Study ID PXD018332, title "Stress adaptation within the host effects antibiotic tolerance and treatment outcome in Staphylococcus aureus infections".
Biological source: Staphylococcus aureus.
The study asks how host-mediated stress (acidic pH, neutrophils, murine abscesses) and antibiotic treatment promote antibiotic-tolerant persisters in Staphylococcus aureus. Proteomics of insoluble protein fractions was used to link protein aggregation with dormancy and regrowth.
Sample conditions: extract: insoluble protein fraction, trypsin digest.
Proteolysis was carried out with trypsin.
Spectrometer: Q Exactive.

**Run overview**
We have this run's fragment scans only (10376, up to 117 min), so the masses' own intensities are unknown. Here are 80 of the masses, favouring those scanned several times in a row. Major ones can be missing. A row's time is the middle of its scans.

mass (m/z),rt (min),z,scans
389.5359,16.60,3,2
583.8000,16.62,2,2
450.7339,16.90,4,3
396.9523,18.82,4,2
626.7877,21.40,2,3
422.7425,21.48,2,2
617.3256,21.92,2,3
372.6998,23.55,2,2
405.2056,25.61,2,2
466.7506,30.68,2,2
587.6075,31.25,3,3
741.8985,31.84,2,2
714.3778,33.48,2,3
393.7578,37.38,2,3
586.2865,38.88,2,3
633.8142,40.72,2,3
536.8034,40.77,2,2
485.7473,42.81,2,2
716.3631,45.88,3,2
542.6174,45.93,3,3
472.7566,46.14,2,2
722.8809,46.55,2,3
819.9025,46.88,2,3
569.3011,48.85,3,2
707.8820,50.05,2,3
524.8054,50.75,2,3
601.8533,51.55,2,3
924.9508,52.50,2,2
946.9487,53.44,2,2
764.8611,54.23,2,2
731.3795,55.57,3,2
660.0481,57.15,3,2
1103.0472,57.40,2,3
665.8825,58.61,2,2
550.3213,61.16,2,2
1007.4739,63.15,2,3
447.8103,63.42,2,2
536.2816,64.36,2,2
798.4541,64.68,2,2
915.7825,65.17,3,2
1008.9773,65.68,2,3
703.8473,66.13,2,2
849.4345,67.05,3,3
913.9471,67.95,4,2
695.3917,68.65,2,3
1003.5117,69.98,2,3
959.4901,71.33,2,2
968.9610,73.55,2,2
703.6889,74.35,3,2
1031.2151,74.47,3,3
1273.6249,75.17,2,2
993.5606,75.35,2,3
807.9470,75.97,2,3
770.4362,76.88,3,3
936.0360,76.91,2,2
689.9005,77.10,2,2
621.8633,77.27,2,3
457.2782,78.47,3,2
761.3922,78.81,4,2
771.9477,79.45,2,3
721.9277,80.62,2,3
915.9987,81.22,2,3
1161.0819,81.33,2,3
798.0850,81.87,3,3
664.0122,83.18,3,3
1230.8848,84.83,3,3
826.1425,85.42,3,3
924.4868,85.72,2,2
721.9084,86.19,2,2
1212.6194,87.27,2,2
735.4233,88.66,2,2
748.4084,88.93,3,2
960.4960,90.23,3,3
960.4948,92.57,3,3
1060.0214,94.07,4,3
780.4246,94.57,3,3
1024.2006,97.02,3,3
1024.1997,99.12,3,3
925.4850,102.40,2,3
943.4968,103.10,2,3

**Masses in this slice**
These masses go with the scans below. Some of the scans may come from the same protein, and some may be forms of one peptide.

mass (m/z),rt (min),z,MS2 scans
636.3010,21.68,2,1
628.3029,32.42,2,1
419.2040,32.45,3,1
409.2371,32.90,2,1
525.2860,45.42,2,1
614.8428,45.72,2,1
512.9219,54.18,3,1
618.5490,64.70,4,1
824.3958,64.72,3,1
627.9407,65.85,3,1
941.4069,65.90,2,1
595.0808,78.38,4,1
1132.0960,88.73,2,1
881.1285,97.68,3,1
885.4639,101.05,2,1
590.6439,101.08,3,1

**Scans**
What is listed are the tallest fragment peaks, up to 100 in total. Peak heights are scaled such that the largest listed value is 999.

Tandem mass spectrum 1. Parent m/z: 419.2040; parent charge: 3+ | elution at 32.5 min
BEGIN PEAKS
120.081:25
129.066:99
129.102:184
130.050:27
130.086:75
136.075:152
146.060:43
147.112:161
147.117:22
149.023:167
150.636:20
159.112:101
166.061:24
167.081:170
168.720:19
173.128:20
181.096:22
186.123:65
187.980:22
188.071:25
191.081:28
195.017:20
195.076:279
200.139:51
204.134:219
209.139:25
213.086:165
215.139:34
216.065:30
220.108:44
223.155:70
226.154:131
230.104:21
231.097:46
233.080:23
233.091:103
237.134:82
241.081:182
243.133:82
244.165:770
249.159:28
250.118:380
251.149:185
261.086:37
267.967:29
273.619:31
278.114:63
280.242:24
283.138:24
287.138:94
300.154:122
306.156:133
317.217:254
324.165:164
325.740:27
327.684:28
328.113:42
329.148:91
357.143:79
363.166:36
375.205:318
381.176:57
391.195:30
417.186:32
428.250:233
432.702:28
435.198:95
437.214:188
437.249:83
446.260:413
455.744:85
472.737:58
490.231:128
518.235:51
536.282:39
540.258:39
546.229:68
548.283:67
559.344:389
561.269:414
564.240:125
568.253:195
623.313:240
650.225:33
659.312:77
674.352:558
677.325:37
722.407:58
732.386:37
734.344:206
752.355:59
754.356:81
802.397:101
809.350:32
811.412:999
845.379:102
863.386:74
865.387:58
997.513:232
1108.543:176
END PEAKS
Proposed peptide: EESVHLADMPK (confidence 99%)
From: Isoleucine--tRNA ligase (ileS, P41972)
Matched peaks: 129.10 y1-H2O | 130.09 y1-NH3 | 147.11 y1 | 226.15 y2-H2O | 231.10 a2 | 241.08 b2-H2O | 244.17 y2 | 300.15 LAD internal | 306.16 SVH-H2O internal | 324.17 SVH internal | 328.11 b3-H2O | 375.21 y3 | 437.21 HLAD internal | 437.25 SVHL internal | 455.74 y8++ | 490.23 y4 | 561.27 y5 | 564.24 b5-H2O | 674.35 y6 | 677.33 b6-H2O | 811.41 y7 | 863.39 b8-H2O | 997.51 y9 | 1108.54 y10-H2O
Probably co-isolated: NYIEIGK, 2+, precursor 418.73. Ions: 204.13 y2 | 278.11 b2 | 317.22 y3 | 391.20 b3 | 446.26 y4 | 559.34 y5 | 722.41 y6

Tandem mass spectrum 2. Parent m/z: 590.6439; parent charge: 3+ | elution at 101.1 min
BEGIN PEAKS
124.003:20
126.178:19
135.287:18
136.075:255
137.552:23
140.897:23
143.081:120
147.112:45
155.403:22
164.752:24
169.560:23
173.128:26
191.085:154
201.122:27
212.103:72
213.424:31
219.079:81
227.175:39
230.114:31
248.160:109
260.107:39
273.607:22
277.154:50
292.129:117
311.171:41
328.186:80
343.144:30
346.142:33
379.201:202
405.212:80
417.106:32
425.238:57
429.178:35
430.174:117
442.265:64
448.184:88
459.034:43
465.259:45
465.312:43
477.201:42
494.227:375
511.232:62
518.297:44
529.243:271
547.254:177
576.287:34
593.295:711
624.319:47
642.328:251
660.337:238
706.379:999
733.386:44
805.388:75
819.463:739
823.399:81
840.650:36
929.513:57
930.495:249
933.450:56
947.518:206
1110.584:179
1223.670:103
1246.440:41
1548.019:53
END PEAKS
Proposed peptide: SMQTVLYQILVDMTK (confidence 99%)
From: Isoleucine--tRNA ligase (ileS, P41972)
Matched peaks: 136.08 immonium Y | 147.11 y1 | 173.13 TV-CO internal | 191.09 a2 | 201.12 TV internal | 212.10 QT-H2O internal | 219.08 b2 | 227.18 IL internal | 230.11 QT internal | 248.16 y2 | 260.11 MQ internal | 277.15 LY internal | 292.13 YQ internal | 328.19 LVD internal | 346.14 VDM internal | 379.20 y3 | 405.21 LYQ internal | 430.17 b4-H2O | 442.27 QTVL internal | 448.18 b4 | 465.26 y8-H2O++ | 477.20 y4-NH3 | 494.23 y4 | 518.30 LYQI internal | 529.24 b5-H2O | 547.25 b5 | 593.30 y5 | 642.33 b6-H2O | 660.34 b6 | 706.38 y6 | 805.39 b7-H2O | 819.46 y7 | 823.40 b7 | 929.51 y8-H2O | 930.50 y8-NH3 | 933.45 b8-H2O | 947.52 y8 | 1110.58 y9 | 1223.67 y10

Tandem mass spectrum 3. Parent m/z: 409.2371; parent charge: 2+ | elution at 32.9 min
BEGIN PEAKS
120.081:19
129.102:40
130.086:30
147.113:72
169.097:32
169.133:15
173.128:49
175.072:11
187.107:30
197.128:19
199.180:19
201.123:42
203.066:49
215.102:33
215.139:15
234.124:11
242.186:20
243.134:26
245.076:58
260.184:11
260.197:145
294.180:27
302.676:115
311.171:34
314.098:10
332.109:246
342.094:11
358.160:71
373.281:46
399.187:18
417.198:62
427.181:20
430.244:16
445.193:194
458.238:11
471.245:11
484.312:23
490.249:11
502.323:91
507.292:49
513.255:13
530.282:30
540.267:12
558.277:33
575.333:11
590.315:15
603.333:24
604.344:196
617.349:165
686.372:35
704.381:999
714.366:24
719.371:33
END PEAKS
Proposed peptide: ISDEILK (confidence 99%)
From: Isoleucine--tRNA ligase (ileS, P41972)
Matched peaks: 129.10 y1-H2O | 130.09 y1-NH3 | 147.11 y1 | 173.13 a2 | 175.07 SD-CO internal | 201.12 b2 | 203.07 SD internal | 215.14 EI-CO internal | 242.19 y2-H2O | 243.13 EI internal | 245.08 DE internal | 260.20 y2 | 314.10 SDE-H2O internal | 332.11 SDE internal | 358.16 DEI internal | 373.28 y3 | 417.20 a4 | 427.18 b4-H2O | 445.19 b4 | 471.25 DEIL internal | 484.31 y4-H2O | 502.32 y4 | 530.28 a5 | 540.27 b5-H2O | 558.28 b5 | 617.35 y5 | 686.37 y6-H2O | 704.38 y6

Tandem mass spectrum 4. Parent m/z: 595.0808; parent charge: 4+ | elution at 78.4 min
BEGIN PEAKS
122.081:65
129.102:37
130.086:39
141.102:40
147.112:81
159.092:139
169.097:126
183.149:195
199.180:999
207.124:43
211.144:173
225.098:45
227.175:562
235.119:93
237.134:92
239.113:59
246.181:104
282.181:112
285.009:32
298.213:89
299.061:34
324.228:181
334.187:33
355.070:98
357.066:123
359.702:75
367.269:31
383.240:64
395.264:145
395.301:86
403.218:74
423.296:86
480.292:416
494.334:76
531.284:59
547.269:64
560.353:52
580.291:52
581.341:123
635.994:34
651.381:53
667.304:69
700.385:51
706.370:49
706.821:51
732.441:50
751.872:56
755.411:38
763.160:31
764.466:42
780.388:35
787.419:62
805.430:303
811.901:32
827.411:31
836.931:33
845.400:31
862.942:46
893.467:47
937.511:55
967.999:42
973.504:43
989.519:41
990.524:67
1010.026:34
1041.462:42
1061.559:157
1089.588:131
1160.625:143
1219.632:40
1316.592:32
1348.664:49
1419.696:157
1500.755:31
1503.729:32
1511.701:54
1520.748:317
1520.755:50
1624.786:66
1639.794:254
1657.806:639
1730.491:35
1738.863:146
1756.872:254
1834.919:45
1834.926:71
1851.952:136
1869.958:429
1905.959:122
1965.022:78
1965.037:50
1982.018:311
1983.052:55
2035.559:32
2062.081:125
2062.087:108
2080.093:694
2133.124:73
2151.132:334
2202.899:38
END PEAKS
Proposed peptide: LLAPILVHTAEEVWSHTPHVK (confidence 99%)
From: Isoleucine--tRNA ligase (ileS, P41972)
Matched peaks: 129.10 y1-H2O | 130.09 y1-NH3 | 141.10 AP-CO internal | 147.11 y1 | 159.09 immonium W | 169.10 AP internal | 183.15 PI-CO internal | 199.18 a2 | 207.12 PH-CO internal | 211.14 PI internal | 225.10 SH internal | 227.18 b2 | 235.12 PH internal | 237.13 VH internal | 239.11 HT internal | 246.18 y2 | 282.18 LAP internal | 298.21 b3 | 324.23 PIL internal | 334.19 PHV internal | 359.70 y6++ | 367.27 a4 | 383.24 y3 | 395.26 b4 | 403.22 y7++ | 423.30 PILV internal | 480.29 y4 | 560.35 PILVH internal | 581.34 y5 | 700.39 y6-H2O | 751.87 y13-H2O++ | 755.41 y20+++ | 787.42 y7-H2O | 805.43 y7 | 973.50 y8-H2O | 1348.66 y11 | 1419.70 y12 | 1503.73 y13-NH3 | 1520.75 y13 | 1639.79 y14-H2O | 1657.81 y14 | 1738.86 y15-H2O | 1756.87 y15 | 1851.95 y16-H2O | 1869.96 y16 | 1965.04 y17-H2O | 1983.05 y17 | 2062.09 y18-H2O | 2080.09 y18 | 2133.12 y19-H2O | 2151.13 y19

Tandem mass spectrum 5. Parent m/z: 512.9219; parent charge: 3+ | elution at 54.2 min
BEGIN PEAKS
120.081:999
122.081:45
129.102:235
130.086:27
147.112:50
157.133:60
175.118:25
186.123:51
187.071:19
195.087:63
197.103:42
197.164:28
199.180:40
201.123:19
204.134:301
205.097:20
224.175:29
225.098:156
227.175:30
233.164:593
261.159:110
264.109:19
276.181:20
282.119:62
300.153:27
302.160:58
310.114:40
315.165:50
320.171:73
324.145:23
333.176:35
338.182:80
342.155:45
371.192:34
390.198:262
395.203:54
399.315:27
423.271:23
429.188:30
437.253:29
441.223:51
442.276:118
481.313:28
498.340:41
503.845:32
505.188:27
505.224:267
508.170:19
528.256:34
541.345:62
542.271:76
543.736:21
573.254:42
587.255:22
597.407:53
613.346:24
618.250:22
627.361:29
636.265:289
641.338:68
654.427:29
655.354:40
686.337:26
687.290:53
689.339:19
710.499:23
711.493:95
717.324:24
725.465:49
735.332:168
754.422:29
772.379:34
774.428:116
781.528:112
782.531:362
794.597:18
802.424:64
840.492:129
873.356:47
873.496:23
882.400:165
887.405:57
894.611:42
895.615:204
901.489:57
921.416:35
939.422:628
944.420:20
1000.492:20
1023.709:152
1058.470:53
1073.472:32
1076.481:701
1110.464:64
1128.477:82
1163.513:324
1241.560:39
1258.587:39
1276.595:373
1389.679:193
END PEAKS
Proposed peptide: FLLSHGFVMDGEGK (confidence 99%)
From: Isoleucine--tRNA ligase (ileS, P41972)
Matched peaks: 120.08 immonium F | 129.10 y1-H2O | 130.09 y1-NH3 | 147.11 y1 | 186.12 y2-H2O | 187.07 GE internal | 195.09 HG internal | 197.10 SH-CO internal | 199.18 LL-CO internal | 201.12 LS internal | 204.13 y2 | 205.10 GF internal | 225.10 SH internal | 227.18 LL internal | 233.16 a2 | 261.16 b2 | 264.11 SHG-H2O internal | 282.12 SHG internal | 315.17 y3-H2O | 320.17 LSH-H2O internal | 333.18 y3 | 338.18 LSH internal | 342.16 HGF internal | 390.20 y4 | 395.20 LSHG internal | 429.19 SHGF internal | 441.22 HGFV internal | 505.22 y5 | 573.25 y11-H2O++ | 618.25 y6-H2O | 627.36 a6 | 636.27 y6 | 655.35 b6 | 686.34 y13-H2O++ | 717.32 y7-H2O | 735.33 y7 | 774.43 a7 | 802.42 b7 | 873.50 a8 | 882.40 y8 | 901.49 b8 | 921.42 y9-H2O | 939.42 y9 | 1058.47 y10-H2O | 1076.48 y10 | 1163.51 y11 | 1258.59 y12-H2O | 1276.60 y12 | 1389.68 y13
Probably co-isolated: AIDALVPIGR, 2+, precursor 512.81. Ions: 175.12 y1 | 300.15 b3 | 371.19 b4 | 442.28 y4 | 541.35 y5 | 654.43 y6 | 725.47 y7 | 840.49 y8

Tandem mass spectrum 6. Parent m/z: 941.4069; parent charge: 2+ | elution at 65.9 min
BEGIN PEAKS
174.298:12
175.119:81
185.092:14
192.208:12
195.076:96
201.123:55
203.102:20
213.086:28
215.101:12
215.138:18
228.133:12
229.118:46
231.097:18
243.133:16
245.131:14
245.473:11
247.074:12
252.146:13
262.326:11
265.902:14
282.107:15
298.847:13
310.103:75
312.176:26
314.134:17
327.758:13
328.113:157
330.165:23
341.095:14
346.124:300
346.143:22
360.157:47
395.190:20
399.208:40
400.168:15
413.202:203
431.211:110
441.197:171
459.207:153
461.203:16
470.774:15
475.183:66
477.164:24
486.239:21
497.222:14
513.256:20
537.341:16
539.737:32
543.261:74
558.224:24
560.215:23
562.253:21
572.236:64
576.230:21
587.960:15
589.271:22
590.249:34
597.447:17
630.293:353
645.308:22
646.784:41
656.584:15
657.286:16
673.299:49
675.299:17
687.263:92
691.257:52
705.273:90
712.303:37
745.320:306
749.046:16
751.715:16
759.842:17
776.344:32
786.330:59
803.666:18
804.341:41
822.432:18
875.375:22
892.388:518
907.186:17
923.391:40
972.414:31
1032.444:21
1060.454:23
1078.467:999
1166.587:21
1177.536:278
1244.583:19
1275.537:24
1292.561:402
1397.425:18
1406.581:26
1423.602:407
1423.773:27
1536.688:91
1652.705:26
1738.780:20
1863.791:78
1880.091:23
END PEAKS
Proposed peptide: ETDIMDVWFDSGSSHR (confidence 99%)
From: Isoleucine--tRNA ligase (ileS, P41972)
Matched peaks: 175.12 y1 | 201.12 DI-CO internal | 203.10 a2 | 213.09 b2-H2O | 215.10 DV internal | 229.12 DI internal | 231.10 b2 | 245.13 IM internal | 247.07 MD internal | 312.18 y2 | 328.11 b3-H2O | 330.17 TDI internal | 346.12 b3 | 346.14 MDV internal | 360.16 DIM internal | 399.21 y3 | 431.21 a4 | 441.20 b4-H2O | 459.21 b4 | 461.20 TDIM internal | 475.18 DIMD internal | 486.24 y4 | 539.74 y9++ | 543.26 y5 | 562.25 a5 | 572.24 b5-H2O | 589.27 y10++ | 590.25 b5 | 630.29 y6 | 646.78 y11++ | 687.26 b6-H2O | 705.27 b6 | 712.30 y12++ | 745.32 y7 | 759.84 y13-H2O++ | 776.34 a7 | 786.33 b7-H2O | 804.34 b7 | 892.39 y8 | 972.41 b8-H2O | 1060.45 y9-H2O | 1078.47 y9 | 1177.54 y10 | 1275.54 y11-NH3 | 1292.56 y11 | 1406.58 y12-NH3 | 1423.60 y12 | 1536.69 y13

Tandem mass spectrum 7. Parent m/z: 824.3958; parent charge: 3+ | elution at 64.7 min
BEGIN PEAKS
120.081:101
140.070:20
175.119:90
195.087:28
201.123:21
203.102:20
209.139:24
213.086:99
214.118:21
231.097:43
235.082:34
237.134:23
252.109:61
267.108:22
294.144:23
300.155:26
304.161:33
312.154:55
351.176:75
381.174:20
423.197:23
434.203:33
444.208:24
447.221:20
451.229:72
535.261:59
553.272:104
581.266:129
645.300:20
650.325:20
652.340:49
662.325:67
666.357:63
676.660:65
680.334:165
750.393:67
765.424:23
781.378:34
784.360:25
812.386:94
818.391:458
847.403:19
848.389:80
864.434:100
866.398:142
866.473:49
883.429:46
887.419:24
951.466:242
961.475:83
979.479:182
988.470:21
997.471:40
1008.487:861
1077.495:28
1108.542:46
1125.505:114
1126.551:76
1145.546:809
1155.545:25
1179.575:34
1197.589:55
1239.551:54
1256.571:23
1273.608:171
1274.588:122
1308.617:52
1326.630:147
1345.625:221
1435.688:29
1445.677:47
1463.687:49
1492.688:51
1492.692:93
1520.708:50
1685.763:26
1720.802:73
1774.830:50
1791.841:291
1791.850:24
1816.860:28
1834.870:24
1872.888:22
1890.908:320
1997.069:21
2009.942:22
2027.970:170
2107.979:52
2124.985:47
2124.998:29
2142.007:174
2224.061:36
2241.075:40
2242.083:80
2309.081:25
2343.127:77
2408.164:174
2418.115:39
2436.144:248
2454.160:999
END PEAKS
Proposed peptide: ETVNHVADLFAEHGSNIWFER (confidence 99%)
From: Isoleucine--tRNA ligase (ileS, P41972)
Matched peaks: 120.08 immonium F | 175.12 y1 | 195.09 HG internal | 201.12 TV internal | 203.10 a2 | 209.14 HV-CO internal | 213.09 b2-H2O | 214.12 VN internal | 231.10 b2 | 237.13 HV internal | 252.11 NH internal | 267.11 EH internal | 300.16 ADL internal | 304.16 y2 | 312.15 b3-H2O | 351.18 VNH internal | 423.20 HVAD internal | 434.20 y3-NH3 | 444.21 b4 | 447.22 ADLF internal | 451.23 y3 | 553.27 a5 | 581.27 b5 | 652.34 a6 | 662.33 b6-H2O | 680.33 b6 | 750.39 y5 | 781.38 y20+++ | 818.39 prec-H2O+++ | 847.40 y6-NH3 | 848.39 b8-H2O | 864.43 y6 | 866.40 b8 | 887.42 y15-H2O++ | 951.47 y7 | 961.48 b9-H2O | 979.48 b9 | 1008.49 y8 | 1108.54 b10-H2O | 1126.55 b10 | 1145.55 y9 | 1179.58 b11-H2O | 1197.59 b11 | 1256.57 y10-H2O | 1274.59 y10 | 1308.62 b12-H2O | 1326.63 b12 | 1345.63 y11 | 1435.69 a13 | 1445.68 b13-H2O | 1463.69 b13 | 1492.69 y12 | 1520.71 b14 | 1720.80 y14 | 1791.84 y15 | 1816.86 b17-H2O | 1834.87 b17 | 1872.89 y16-H2O | 1890.91 y16 | 2009.94 y17-H2O | 2027.97 y17 | 2124.99 y18-NH3 | 2142.01 y18 | 2224.06 y19-NH3 | 2241.08 y19 | 2242.08 y19 isotope

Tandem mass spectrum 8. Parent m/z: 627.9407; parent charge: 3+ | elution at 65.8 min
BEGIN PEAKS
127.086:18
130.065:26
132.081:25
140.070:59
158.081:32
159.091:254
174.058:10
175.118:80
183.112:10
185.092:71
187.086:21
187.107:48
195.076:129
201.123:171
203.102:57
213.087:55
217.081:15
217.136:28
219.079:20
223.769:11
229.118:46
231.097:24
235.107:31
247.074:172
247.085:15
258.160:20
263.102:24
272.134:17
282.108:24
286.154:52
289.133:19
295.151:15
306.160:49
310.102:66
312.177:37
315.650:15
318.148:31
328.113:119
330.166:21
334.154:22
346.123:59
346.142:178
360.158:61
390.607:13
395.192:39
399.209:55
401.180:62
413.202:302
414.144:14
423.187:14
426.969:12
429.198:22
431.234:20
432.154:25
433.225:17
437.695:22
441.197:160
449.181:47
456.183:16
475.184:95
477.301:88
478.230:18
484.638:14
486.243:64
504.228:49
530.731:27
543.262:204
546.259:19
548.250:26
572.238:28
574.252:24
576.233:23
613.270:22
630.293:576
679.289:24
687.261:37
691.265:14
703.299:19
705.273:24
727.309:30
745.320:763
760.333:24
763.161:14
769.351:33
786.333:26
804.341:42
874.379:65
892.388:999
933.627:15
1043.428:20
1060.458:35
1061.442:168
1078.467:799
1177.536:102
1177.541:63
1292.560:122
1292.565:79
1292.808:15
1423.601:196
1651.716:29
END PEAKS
Same neutral mass as scan 6, at another charge and at about the same time. Recurring here: that scan's y5, y6, y7, y8, y9, y10, y11 and y12.
Proposed peptide: ETDIMDVWFDSGSSHR (confidence 99%)
From: Isoleucine--tRNA ligase (ileS, P41972)
Matched peaks: 159.09 immonium W | 175.12 y1 | 201.12 DI-CO internal | 203.10 a2 | 213.09 b2-H2O | 217.08 TD internal | 219.08 MD-CO internal | 229.12 DI internal | 231.10 b2 | 235.11 FD-CO internal | 247.07 MD internal | 258.16 VW-CO internal | 263.10 FD internal | 272.13 y5++ | 286.15 VW internal | 295.15 y2-NH3 | 306.16 WF-CO internal | 312.18 y2 | 315.65 y6++ | 328.11 b3-H2O | 330.17 TDI internal | 334.15 WF internal | 346.12 b3 | 346.14 MDV internal | 360.16 DIM internal | 399.21 y3 | 401.18 DVW internal | 433.23 VWF internal | 437.70 y8-H2O++ | 441.20 b4-H2O | 449.18 WFD internal | 475.18 DIMD internal | 486.24 y4 | 530.73 y9-H2O++ | 543.26 y5 | 548.25 DVWF internal | 572.24 b5-H2O | 613.27 y6-NH3 | 630.29 y6 | 687.26 b6-H2O | 703.30 y12-H2O++ | 705.27 b6 | 727.31 y7-H2O | 745.32 y7 | 760.33 y13-NH3++ | 786.33 b7-H2O | 804.34 b7 | 874.38 y8-H2O | 892.39 y8 | 1060.46 y9-H2O | 1061.44 y9-NH3 | 1078.47 y9 | 1177.54 y10 | 1292.57 y11 | 1423.60 y12 | 1651.72 y14

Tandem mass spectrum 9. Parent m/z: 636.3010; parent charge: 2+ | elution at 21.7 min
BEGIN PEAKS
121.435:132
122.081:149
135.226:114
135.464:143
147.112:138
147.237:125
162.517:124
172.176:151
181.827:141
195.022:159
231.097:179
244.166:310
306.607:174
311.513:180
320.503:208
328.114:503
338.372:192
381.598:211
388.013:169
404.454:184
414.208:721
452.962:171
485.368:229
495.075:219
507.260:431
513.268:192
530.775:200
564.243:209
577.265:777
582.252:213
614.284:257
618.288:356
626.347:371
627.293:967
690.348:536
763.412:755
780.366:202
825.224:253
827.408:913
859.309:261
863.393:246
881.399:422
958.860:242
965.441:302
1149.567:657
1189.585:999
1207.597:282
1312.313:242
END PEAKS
Relative to scan 1, the neutral mass is about 16.00 Da heavier. Recurring here: that scan's y1 and y2. Moved by the same mass: that scan's y5 to 577.27, y6 to 690.35, y7 to 827.41.
Proposed peptide: EESVHLADM(ox)PK (confidence 99%)
From: Isoleucine--tRNA ligase (ileS, P41972)
Matched peaks: 147.11 y1 | 231.10 a2 | 244.17 y2 | 328.11 b3-H2O | 414.21 y7++ | 507.26 y9++ | 513.27 y5-CH4SO | 564.24 b5-H2O | 577.27 y5 | 582.25 b5 | 626.35 y6-CH4SO | 627.29 prec-H2O++ | 690.35 y6 | 763.41 y7-CH4SO | 827.41 y7 | 863.39 b8-H2O | 881.40 b8

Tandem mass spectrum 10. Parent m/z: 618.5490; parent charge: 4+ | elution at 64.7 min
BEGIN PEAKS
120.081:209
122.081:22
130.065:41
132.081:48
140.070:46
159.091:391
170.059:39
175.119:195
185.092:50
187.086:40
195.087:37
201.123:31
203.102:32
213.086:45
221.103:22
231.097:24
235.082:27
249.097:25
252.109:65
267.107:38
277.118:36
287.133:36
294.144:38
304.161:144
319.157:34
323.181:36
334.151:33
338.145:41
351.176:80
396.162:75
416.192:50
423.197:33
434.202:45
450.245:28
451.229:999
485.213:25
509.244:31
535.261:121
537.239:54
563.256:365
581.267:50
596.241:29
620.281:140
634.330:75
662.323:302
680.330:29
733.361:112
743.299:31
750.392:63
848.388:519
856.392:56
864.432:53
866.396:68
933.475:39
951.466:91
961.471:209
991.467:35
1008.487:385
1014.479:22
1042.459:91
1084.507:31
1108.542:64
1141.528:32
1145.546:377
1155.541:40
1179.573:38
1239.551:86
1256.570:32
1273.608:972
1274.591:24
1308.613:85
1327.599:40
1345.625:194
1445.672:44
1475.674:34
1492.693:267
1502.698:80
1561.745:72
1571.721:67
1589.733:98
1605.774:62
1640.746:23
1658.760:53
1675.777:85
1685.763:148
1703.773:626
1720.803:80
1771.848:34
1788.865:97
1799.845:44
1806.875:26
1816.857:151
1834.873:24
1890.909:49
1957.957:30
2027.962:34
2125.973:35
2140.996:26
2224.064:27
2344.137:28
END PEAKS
Same neutral mass as scan 7, at another charge and at about the same time. Shared peaks include scan 7's y8, y9, y10, y11, y12, y14, y16 and y17.
Proposed peptide: ETVNHVADLFAEHGSNIWFER (confidence 99%)
From: Isoleucine--tRNA ligase (ileS, P41972)
Matched peaks: 120.08 immonium F | 159.09 immonium W | 175.12 y1 | 195.09 HG internal | 201.12 TV internal | 203.10 a2 | 213.09 b2-H2O | 231.10 b2 | 249.10 EH-H2O internal | 252.11 NH internal | 267.11 EH internal | 277.12 FE internal | 287.13 y2-NH3 | 304.16 y2 | 319.16 y4++ | 334.15 WF internal | 338.15 AEH internal | 351.18 VNH internal | 396.16 HGSN internal | 423.20 HVAD internal | 434.20 y3-NH3 | 450.25 VNHV internal | 451.23 y3 | 485.21 FAEH internal | 563.26 b5-H2O | 581.27 b5 | 620.28 y4-NH3 | 662.32 b6-H2O | 680.33 b6 | 733.36 b7-H2O | 750.39 y5 | 848.39 b8-H2O | 864.43 y6 | 866.40 b8 | 951.47 y7 | 961.47 b9-H2O | 991.47 y8-NH3 | 1008.49 y8 | 1014.48 y17++ | 1084.51 b19++ | 1108.54 b10-H2O | 1145.55 y9 | 1179.57 b11-H2O | 1256.57 y10-H2O | 1274.59 y10 | 1308.61 b12-H2O | 1345.63 y11 | 1445.67 b13-H2O | 1475.67 y12-NH3 | 1492.69 y12 | 1502.70 b14-H2O | 1589.73 b15-H2O | 1605.77 y13 | 1703.77 b16-H2O | 1720.80 y14 | 1806.88 a17 | 1816.86 b17-H2O | 1834.87 b17 | 1890.91 y16 | 2027.96 y17 | 2224.06 y19-NH3

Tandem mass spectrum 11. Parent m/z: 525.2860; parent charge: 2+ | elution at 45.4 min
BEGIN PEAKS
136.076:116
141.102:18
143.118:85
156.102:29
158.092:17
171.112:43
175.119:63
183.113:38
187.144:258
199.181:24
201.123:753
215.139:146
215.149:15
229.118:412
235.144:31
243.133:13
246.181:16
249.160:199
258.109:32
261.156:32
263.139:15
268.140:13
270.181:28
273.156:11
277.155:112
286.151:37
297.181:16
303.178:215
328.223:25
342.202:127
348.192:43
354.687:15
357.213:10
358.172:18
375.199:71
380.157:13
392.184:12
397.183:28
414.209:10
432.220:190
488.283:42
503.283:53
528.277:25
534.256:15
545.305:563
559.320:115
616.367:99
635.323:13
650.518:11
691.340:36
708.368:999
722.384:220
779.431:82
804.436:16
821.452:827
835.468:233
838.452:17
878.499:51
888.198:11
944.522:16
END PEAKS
Proposed peptide: DILYIEQR (confidence 99%)
From: Isoleucine--tRNA ligase (ileS, P41972)
Matched peaks: 136.08 immonium Y | 158.09 y1-NH3 | 175.12 y1 | 201.12 a2 | 229.12 b2 | 243.13 IE internal | 249.16 LY-CO internal | 258.11 EQ internal | 273.16 y4++ | 277.16 LY internal | 286.15 y2-NH3 | 303.18 y2 | 342.20 b3 | 354.69 y5++ | 414.21 y3-H2O | 432.22 y3 | 528.28 y4-NH3 | 534.26 YIEQ internal | 545.31 y4 | 691.34 y5-NH3 | 708.37 y5 | 821.45 y6
Probably co-isolated: TLLYAINGGK, 2+, precursor 525.30. Ions: 215.14 b2 | 261.16 y3 | 328.22 b3 | 375.20 y4 | 488.28 y5 | 559.32 y6 | 722.38 y7 | 835.47 y8

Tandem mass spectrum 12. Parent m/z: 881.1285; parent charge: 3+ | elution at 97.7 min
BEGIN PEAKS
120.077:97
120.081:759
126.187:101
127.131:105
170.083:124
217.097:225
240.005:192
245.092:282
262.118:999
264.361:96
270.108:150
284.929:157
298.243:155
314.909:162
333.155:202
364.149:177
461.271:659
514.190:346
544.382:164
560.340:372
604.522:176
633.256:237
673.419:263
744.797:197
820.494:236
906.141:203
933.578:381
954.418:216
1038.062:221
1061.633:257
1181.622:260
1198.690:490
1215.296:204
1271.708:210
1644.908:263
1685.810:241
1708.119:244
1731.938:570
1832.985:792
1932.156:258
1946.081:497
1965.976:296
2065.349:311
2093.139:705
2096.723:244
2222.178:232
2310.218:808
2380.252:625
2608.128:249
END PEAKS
Proposed peptide: FNASEFLTSFDALHQLFIVSQVK (confidence 99%)
From: Isoleucine--tRNA ligase (ileS, P41972)
Matched peaks: 120.08 immonium F | 245.09 b2-NH3 | 262.12 b2 | 333.16 b3 | 364.15 SEF internal | 461.27 y4 | 560.34 y5 | 673.42 y6 | 820.49 y7 | 933.58 y8 | 1038.06 y18-H2O++ | 1061.63 y9 | 1181.62 y21-H2O++ | 1198.69 y10 | 1644.91 y14 | 1731.94 y15 | 1832.99 y16 | 1946.08 y17 | 2093.14 y18 | 2222.18 y19 | 2380.25 y21

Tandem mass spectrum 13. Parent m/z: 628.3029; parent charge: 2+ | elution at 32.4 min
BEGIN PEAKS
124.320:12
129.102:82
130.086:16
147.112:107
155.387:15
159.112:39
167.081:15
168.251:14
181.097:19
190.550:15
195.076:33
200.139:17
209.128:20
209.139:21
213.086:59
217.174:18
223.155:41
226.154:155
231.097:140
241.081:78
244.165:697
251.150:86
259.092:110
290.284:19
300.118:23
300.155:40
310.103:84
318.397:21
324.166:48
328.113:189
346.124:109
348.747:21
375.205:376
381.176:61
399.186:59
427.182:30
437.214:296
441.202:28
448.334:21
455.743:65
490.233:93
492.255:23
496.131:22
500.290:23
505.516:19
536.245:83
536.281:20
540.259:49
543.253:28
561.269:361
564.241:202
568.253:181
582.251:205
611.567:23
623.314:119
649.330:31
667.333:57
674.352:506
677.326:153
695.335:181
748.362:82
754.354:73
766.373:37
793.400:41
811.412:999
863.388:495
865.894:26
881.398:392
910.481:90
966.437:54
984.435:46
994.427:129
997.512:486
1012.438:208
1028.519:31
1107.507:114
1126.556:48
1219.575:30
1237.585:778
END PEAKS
The same neutral mass as scan 1, at another charge and at about the same time. Recurring here: scan 1's y2, y3, y4, y5, y6, y7, y8++ and y9.
Proposed peptide: EESVHLADMPK (confidence 99%)
From: Isoleucine--tRNA ligase (ileS, P41972)
Matched peaks: 129.10 y1-H2O | 130.09 y1-NH3 | 147.11 y1 | 223.16 HL-CO internal | 226.15 y2-H2O | 231.10 a2 | 241.08 b2-H2O | 244.17 y2 | 251.15 HL internal | 259.09 b2 | 300.16 LAD internal | 324.17 SVH internal | 328.11 b3-H2O | 346.12 b3 | 375.21 y3 | 427.18 b4-H2O | 437.21 HLAD internal | 441.20 b8++ | 455.74 y8++ | 490.23 y4 | 543.25 y5-H2O | 561.27 y5 | 564.24 b5-H2O | 582.25 b5 | 674.35 y6 | 677.33 b6-H2O | 695.34 b6 | 748.36 b7-H2O | 766.37 b7 | 793.40 y7-H2O | 811.41 y7 | 863.39 b8-H2O | 881.40 b8 | 910.48 y8 | 994.43 b9-H2O | 997.51 y9 | 1012.44 b9 | 1126.56 y10

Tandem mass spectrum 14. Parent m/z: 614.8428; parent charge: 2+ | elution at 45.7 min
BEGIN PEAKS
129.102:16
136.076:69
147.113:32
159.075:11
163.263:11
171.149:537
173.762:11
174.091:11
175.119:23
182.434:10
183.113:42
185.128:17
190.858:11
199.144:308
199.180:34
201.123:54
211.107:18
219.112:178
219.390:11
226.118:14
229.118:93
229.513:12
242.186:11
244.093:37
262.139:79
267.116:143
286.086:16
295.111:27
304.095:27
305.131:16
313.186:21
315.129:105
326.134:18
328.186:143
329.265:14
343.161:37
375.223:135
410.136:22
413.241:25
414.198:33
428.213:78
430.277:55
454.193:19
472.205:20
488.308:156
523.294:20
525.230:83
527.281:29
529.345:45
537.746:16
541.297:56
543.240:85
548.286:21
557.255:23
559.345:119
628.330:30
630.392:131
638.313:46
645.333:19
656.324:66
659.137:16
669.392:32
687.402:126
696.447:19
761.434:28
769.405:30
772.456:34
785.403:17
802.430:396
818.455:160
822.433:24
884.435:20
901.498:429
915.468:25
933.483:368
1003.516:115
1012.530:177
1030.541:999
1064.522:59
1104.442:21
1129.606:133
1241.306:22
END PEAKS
Proposed peptide: VVEVDQALLDK (confidence 99%)
From: Isoleucine--tRNA ligase (ileS, P41972)
Matched peaks: 129.10 y1-H2O | 147.11 y1 | 171.15 a2 | 185.13 AL internal | 199.14 b2 | 201.12 VE-CO internal | 211.11 VE-H2O internal | 229.12 VE internal | 244.09 DQ internal | 262.14 y2 | 313.19 QAL internal | 315.13 DQA internal | 328.19 b3 | 343.16 VDQ internal | 375.22 y3 | 413.24 ALLD internal | 414.20 VDQA internal | 428.21 DQAL internal | 472.21 EVDQ internal | 488.31 y4 | 559.35 y5 | 669.39 y6-H2O | 687.40 y6 | 785.40 y7-NH3 | 802.43 y7 | 901.50 y8 | 1012.53 y9-H2O | 1030.54 y9 | 1129.61 y10

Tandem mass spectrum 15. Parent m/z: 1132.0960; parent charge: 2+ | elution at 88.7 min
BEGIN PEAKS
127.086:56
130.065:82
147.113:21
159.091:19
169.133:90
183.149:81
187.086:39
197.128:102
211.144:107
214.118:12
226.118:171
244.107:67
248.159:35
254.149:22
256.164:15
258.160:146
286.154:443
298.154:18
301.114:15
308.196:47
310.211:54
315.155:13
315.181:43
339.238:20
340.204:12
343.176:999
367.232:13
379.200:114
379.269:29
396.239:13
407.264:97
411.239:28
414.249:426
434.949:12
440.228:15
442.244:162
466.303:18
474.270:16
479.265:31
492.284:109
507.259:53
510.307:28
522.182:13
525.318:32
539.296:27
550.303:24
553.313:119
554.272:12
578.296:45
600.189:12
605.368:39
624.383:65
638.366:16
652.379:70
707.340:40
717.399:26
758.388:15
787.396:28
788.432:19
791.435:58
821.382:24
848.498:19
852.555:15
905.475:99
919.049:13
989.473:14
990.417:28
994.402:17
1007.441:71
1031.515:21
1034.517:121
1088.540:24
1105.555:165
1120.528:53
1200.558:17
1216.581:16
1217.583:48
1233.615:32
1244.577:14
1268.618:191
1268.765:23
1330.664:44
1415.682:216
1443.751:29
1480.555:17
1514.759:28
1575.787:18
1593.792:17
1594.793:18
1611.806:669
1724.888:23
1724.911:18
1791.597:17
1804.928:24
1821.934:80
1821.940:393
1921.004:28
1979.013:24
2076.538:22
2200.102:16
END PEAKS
Proposed peptide: VWGVPLPVFYAENGEIIMTK (confidence 99%)
From: Isoleucine--tRNA ligase (ileS, P41972)
Matched peaks: 147.11 y1 | 159.09 immonium W | 169.13 VP-CO internal | 183.15 PL-CO internal | 197.13 VP internal | 211.14 PL internal | 244.11 WG internal | 248.16 y2 | 254.15 GVP internal | 258.16 a2 | 286.15 b2 | 301.11 ENG internal | 308.20 PLP internal | 310.21 VPL internal | 315.18 a3 | 343.18 b3 | 367.23 GVPL internal | 379.20 y3 | 407.26 VPLP internal | 414.25 a4 | 440.23 WGVP internal | 442.24 b4 | 474.27 y4-H2O | 492.28 y4 | 507.26 PVFY internal | 539.30 b5 | 578.30 PVFYA internal | 605.37 y5 | 624.38 a6 | 652.38 b6 | 707.34 PVFYAE internal | 717.40 PLPVFY internal | 791.44 y7 | 848.50 b8 | 905.48 y8 | 1034.52 y9 | 1105.56 y10 | 1268.62 y11 | 1415.68 y12 | 1514.76 y13 | 1593.79 y14-H2O | 1594.79 y14-H2O isotope | 1611.81 y14 | 1724.89 y15 | 1804.93 y16-NH3 | 1821.94 y16 | 1921.00 y17

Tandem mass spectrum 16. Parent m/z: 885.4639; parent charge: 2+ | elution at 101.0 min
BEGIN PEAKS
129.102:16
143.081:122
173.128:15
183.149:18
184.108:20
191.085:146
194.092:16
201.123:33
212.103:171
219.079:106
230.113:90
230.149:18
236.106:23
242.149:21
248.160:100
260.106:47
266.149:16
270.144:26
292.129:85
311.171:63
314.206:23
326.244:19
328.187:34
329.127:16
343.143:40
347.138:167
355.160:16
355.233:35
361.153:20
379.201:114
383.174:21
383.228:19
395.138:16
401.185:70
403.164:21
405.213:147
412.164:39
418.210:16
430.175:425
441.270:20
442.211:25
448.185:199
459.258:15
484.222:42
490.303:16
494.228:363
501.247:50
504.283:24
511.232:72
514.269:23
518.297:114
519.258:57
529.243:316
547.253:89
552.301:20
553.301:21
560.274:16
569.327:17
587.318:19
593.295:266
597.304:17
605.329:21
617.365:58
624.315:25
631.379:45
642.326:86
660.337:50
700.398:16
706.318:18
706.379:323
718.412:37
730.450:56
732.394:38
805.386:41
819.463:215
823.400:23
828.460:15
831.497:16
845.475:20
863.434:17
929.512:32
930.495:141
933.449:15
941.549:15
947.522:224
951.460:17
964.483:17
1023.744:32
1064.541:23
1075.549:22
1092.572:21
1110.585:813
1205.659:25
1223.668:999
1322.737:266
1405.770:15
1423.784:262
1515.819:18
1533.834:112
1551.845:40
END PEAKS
Same neutral mass as scan 2, in a different charge state and at about the same time. Shared peaks include that scan's y3, y4, y5, y6, y7, y8, y9 and y10.
Proposed peptide: SMQTVLYQILVDMTK (confidence 99%)
From: Isoleucine--tRNA ligase (ileS, P41972)
Matched peaks: 129.10 y1-H2O | 173.13 TV-CO internal | 191.09 a2 | 201.12 TV internal | 212.10 QT-H2O internal | 219.08 b2 | 230.11 QT internal | 230.15 y2-H2O | 242.15 QI internal | 248.16 y2 | 260.11 MQ internal | 292.13 YQ internal | 314.21 TVL internal | 326.24 ILV internal | 328.19 LVD internal | 329.13 b3-H2O | 343.14 MQT-H2O internal | 347.14 b3 | 355.23 QIL internal | 361.15 MQT internal | 379.20 y3 | 405.21 LYQ internal | 430.18 b4-H2O | 441.27 ILVD internal | 448.19 b4 | 494.23 y4 | 504.28 VLYQ internal | 518.30 LYQI internal | 519.26 a5 | 529.24 b5-H2O | 547.25 b5 | 593.30 y5 | 642.33 b6-H2O | 660.34 b6 | 706.38 y6 | 805.39 b7-H2O | 819.46 y7 | 823.40 b7 | 929.51 y8-H2O | 930.50 y8-NH3 | 933.45 b8-H2O | 947.52 y8 | 951.46 b8 | 1064.54 b9 | 1092.57 y9-H2O | 1110.59 y9 | 1205.66 y10-H2O | 1223.67 y10 | 1322.74 y11 | 1405.77 y12-H2O | 1423.78 y12 | 1533.83 y13-H2O | 1551.85 y13

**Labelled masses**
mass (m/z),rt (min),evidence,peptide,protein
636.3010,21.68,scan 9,EESVHLADM(ox)PK,ileS
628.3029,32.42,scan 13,EESVHLADMPK,ileS
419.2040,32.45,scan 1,EESVHLADMPK,ileS
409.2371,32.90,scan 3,ISDEILK,ileS
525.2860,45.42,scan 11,DILYIEQR,ileS
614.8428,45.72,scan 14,VVEVDQALLDK,ileS
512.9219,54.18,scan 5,FLLSHGFVMDGEGK,ileS
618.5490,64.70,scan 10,ETVNHVADLFAEHGSNIWFER,ileS
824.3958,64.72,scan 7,ETVNHVADLFAEHGSNIWFER,ileS
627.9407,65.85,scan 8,ETDIMDVWFDSGSSHR,ileS
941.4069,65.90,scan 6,ETDIMDVWFDSGSSHR,ileS
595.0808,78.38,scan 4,LLAPILVHTAEEVWSHTPHVK,ileS
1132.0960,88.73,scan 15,VWGVPLPVFYAENGEIIMTK,ileS
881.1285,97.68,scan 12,FNASEFLTSFDALHQLFIVSQVK,ileS
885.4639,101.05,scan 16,SMQTVLYQILVDMTK,ileS
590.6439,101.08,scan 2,SMQTVLYQILVDMTK,ileS

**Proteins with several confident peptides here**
- Scans 1, 2, 3, 4, 5, 6, 7, 8, 9, 10, 11, 12, 13, 14, 15 and 16: 11 peptides of Isoleucine--tRNA ligase (ileS, P41972). These scans cover residues 458-498, 521-536, 581-594, 633-639, 726-733, 740-797 and 837-859 of its 917 residues.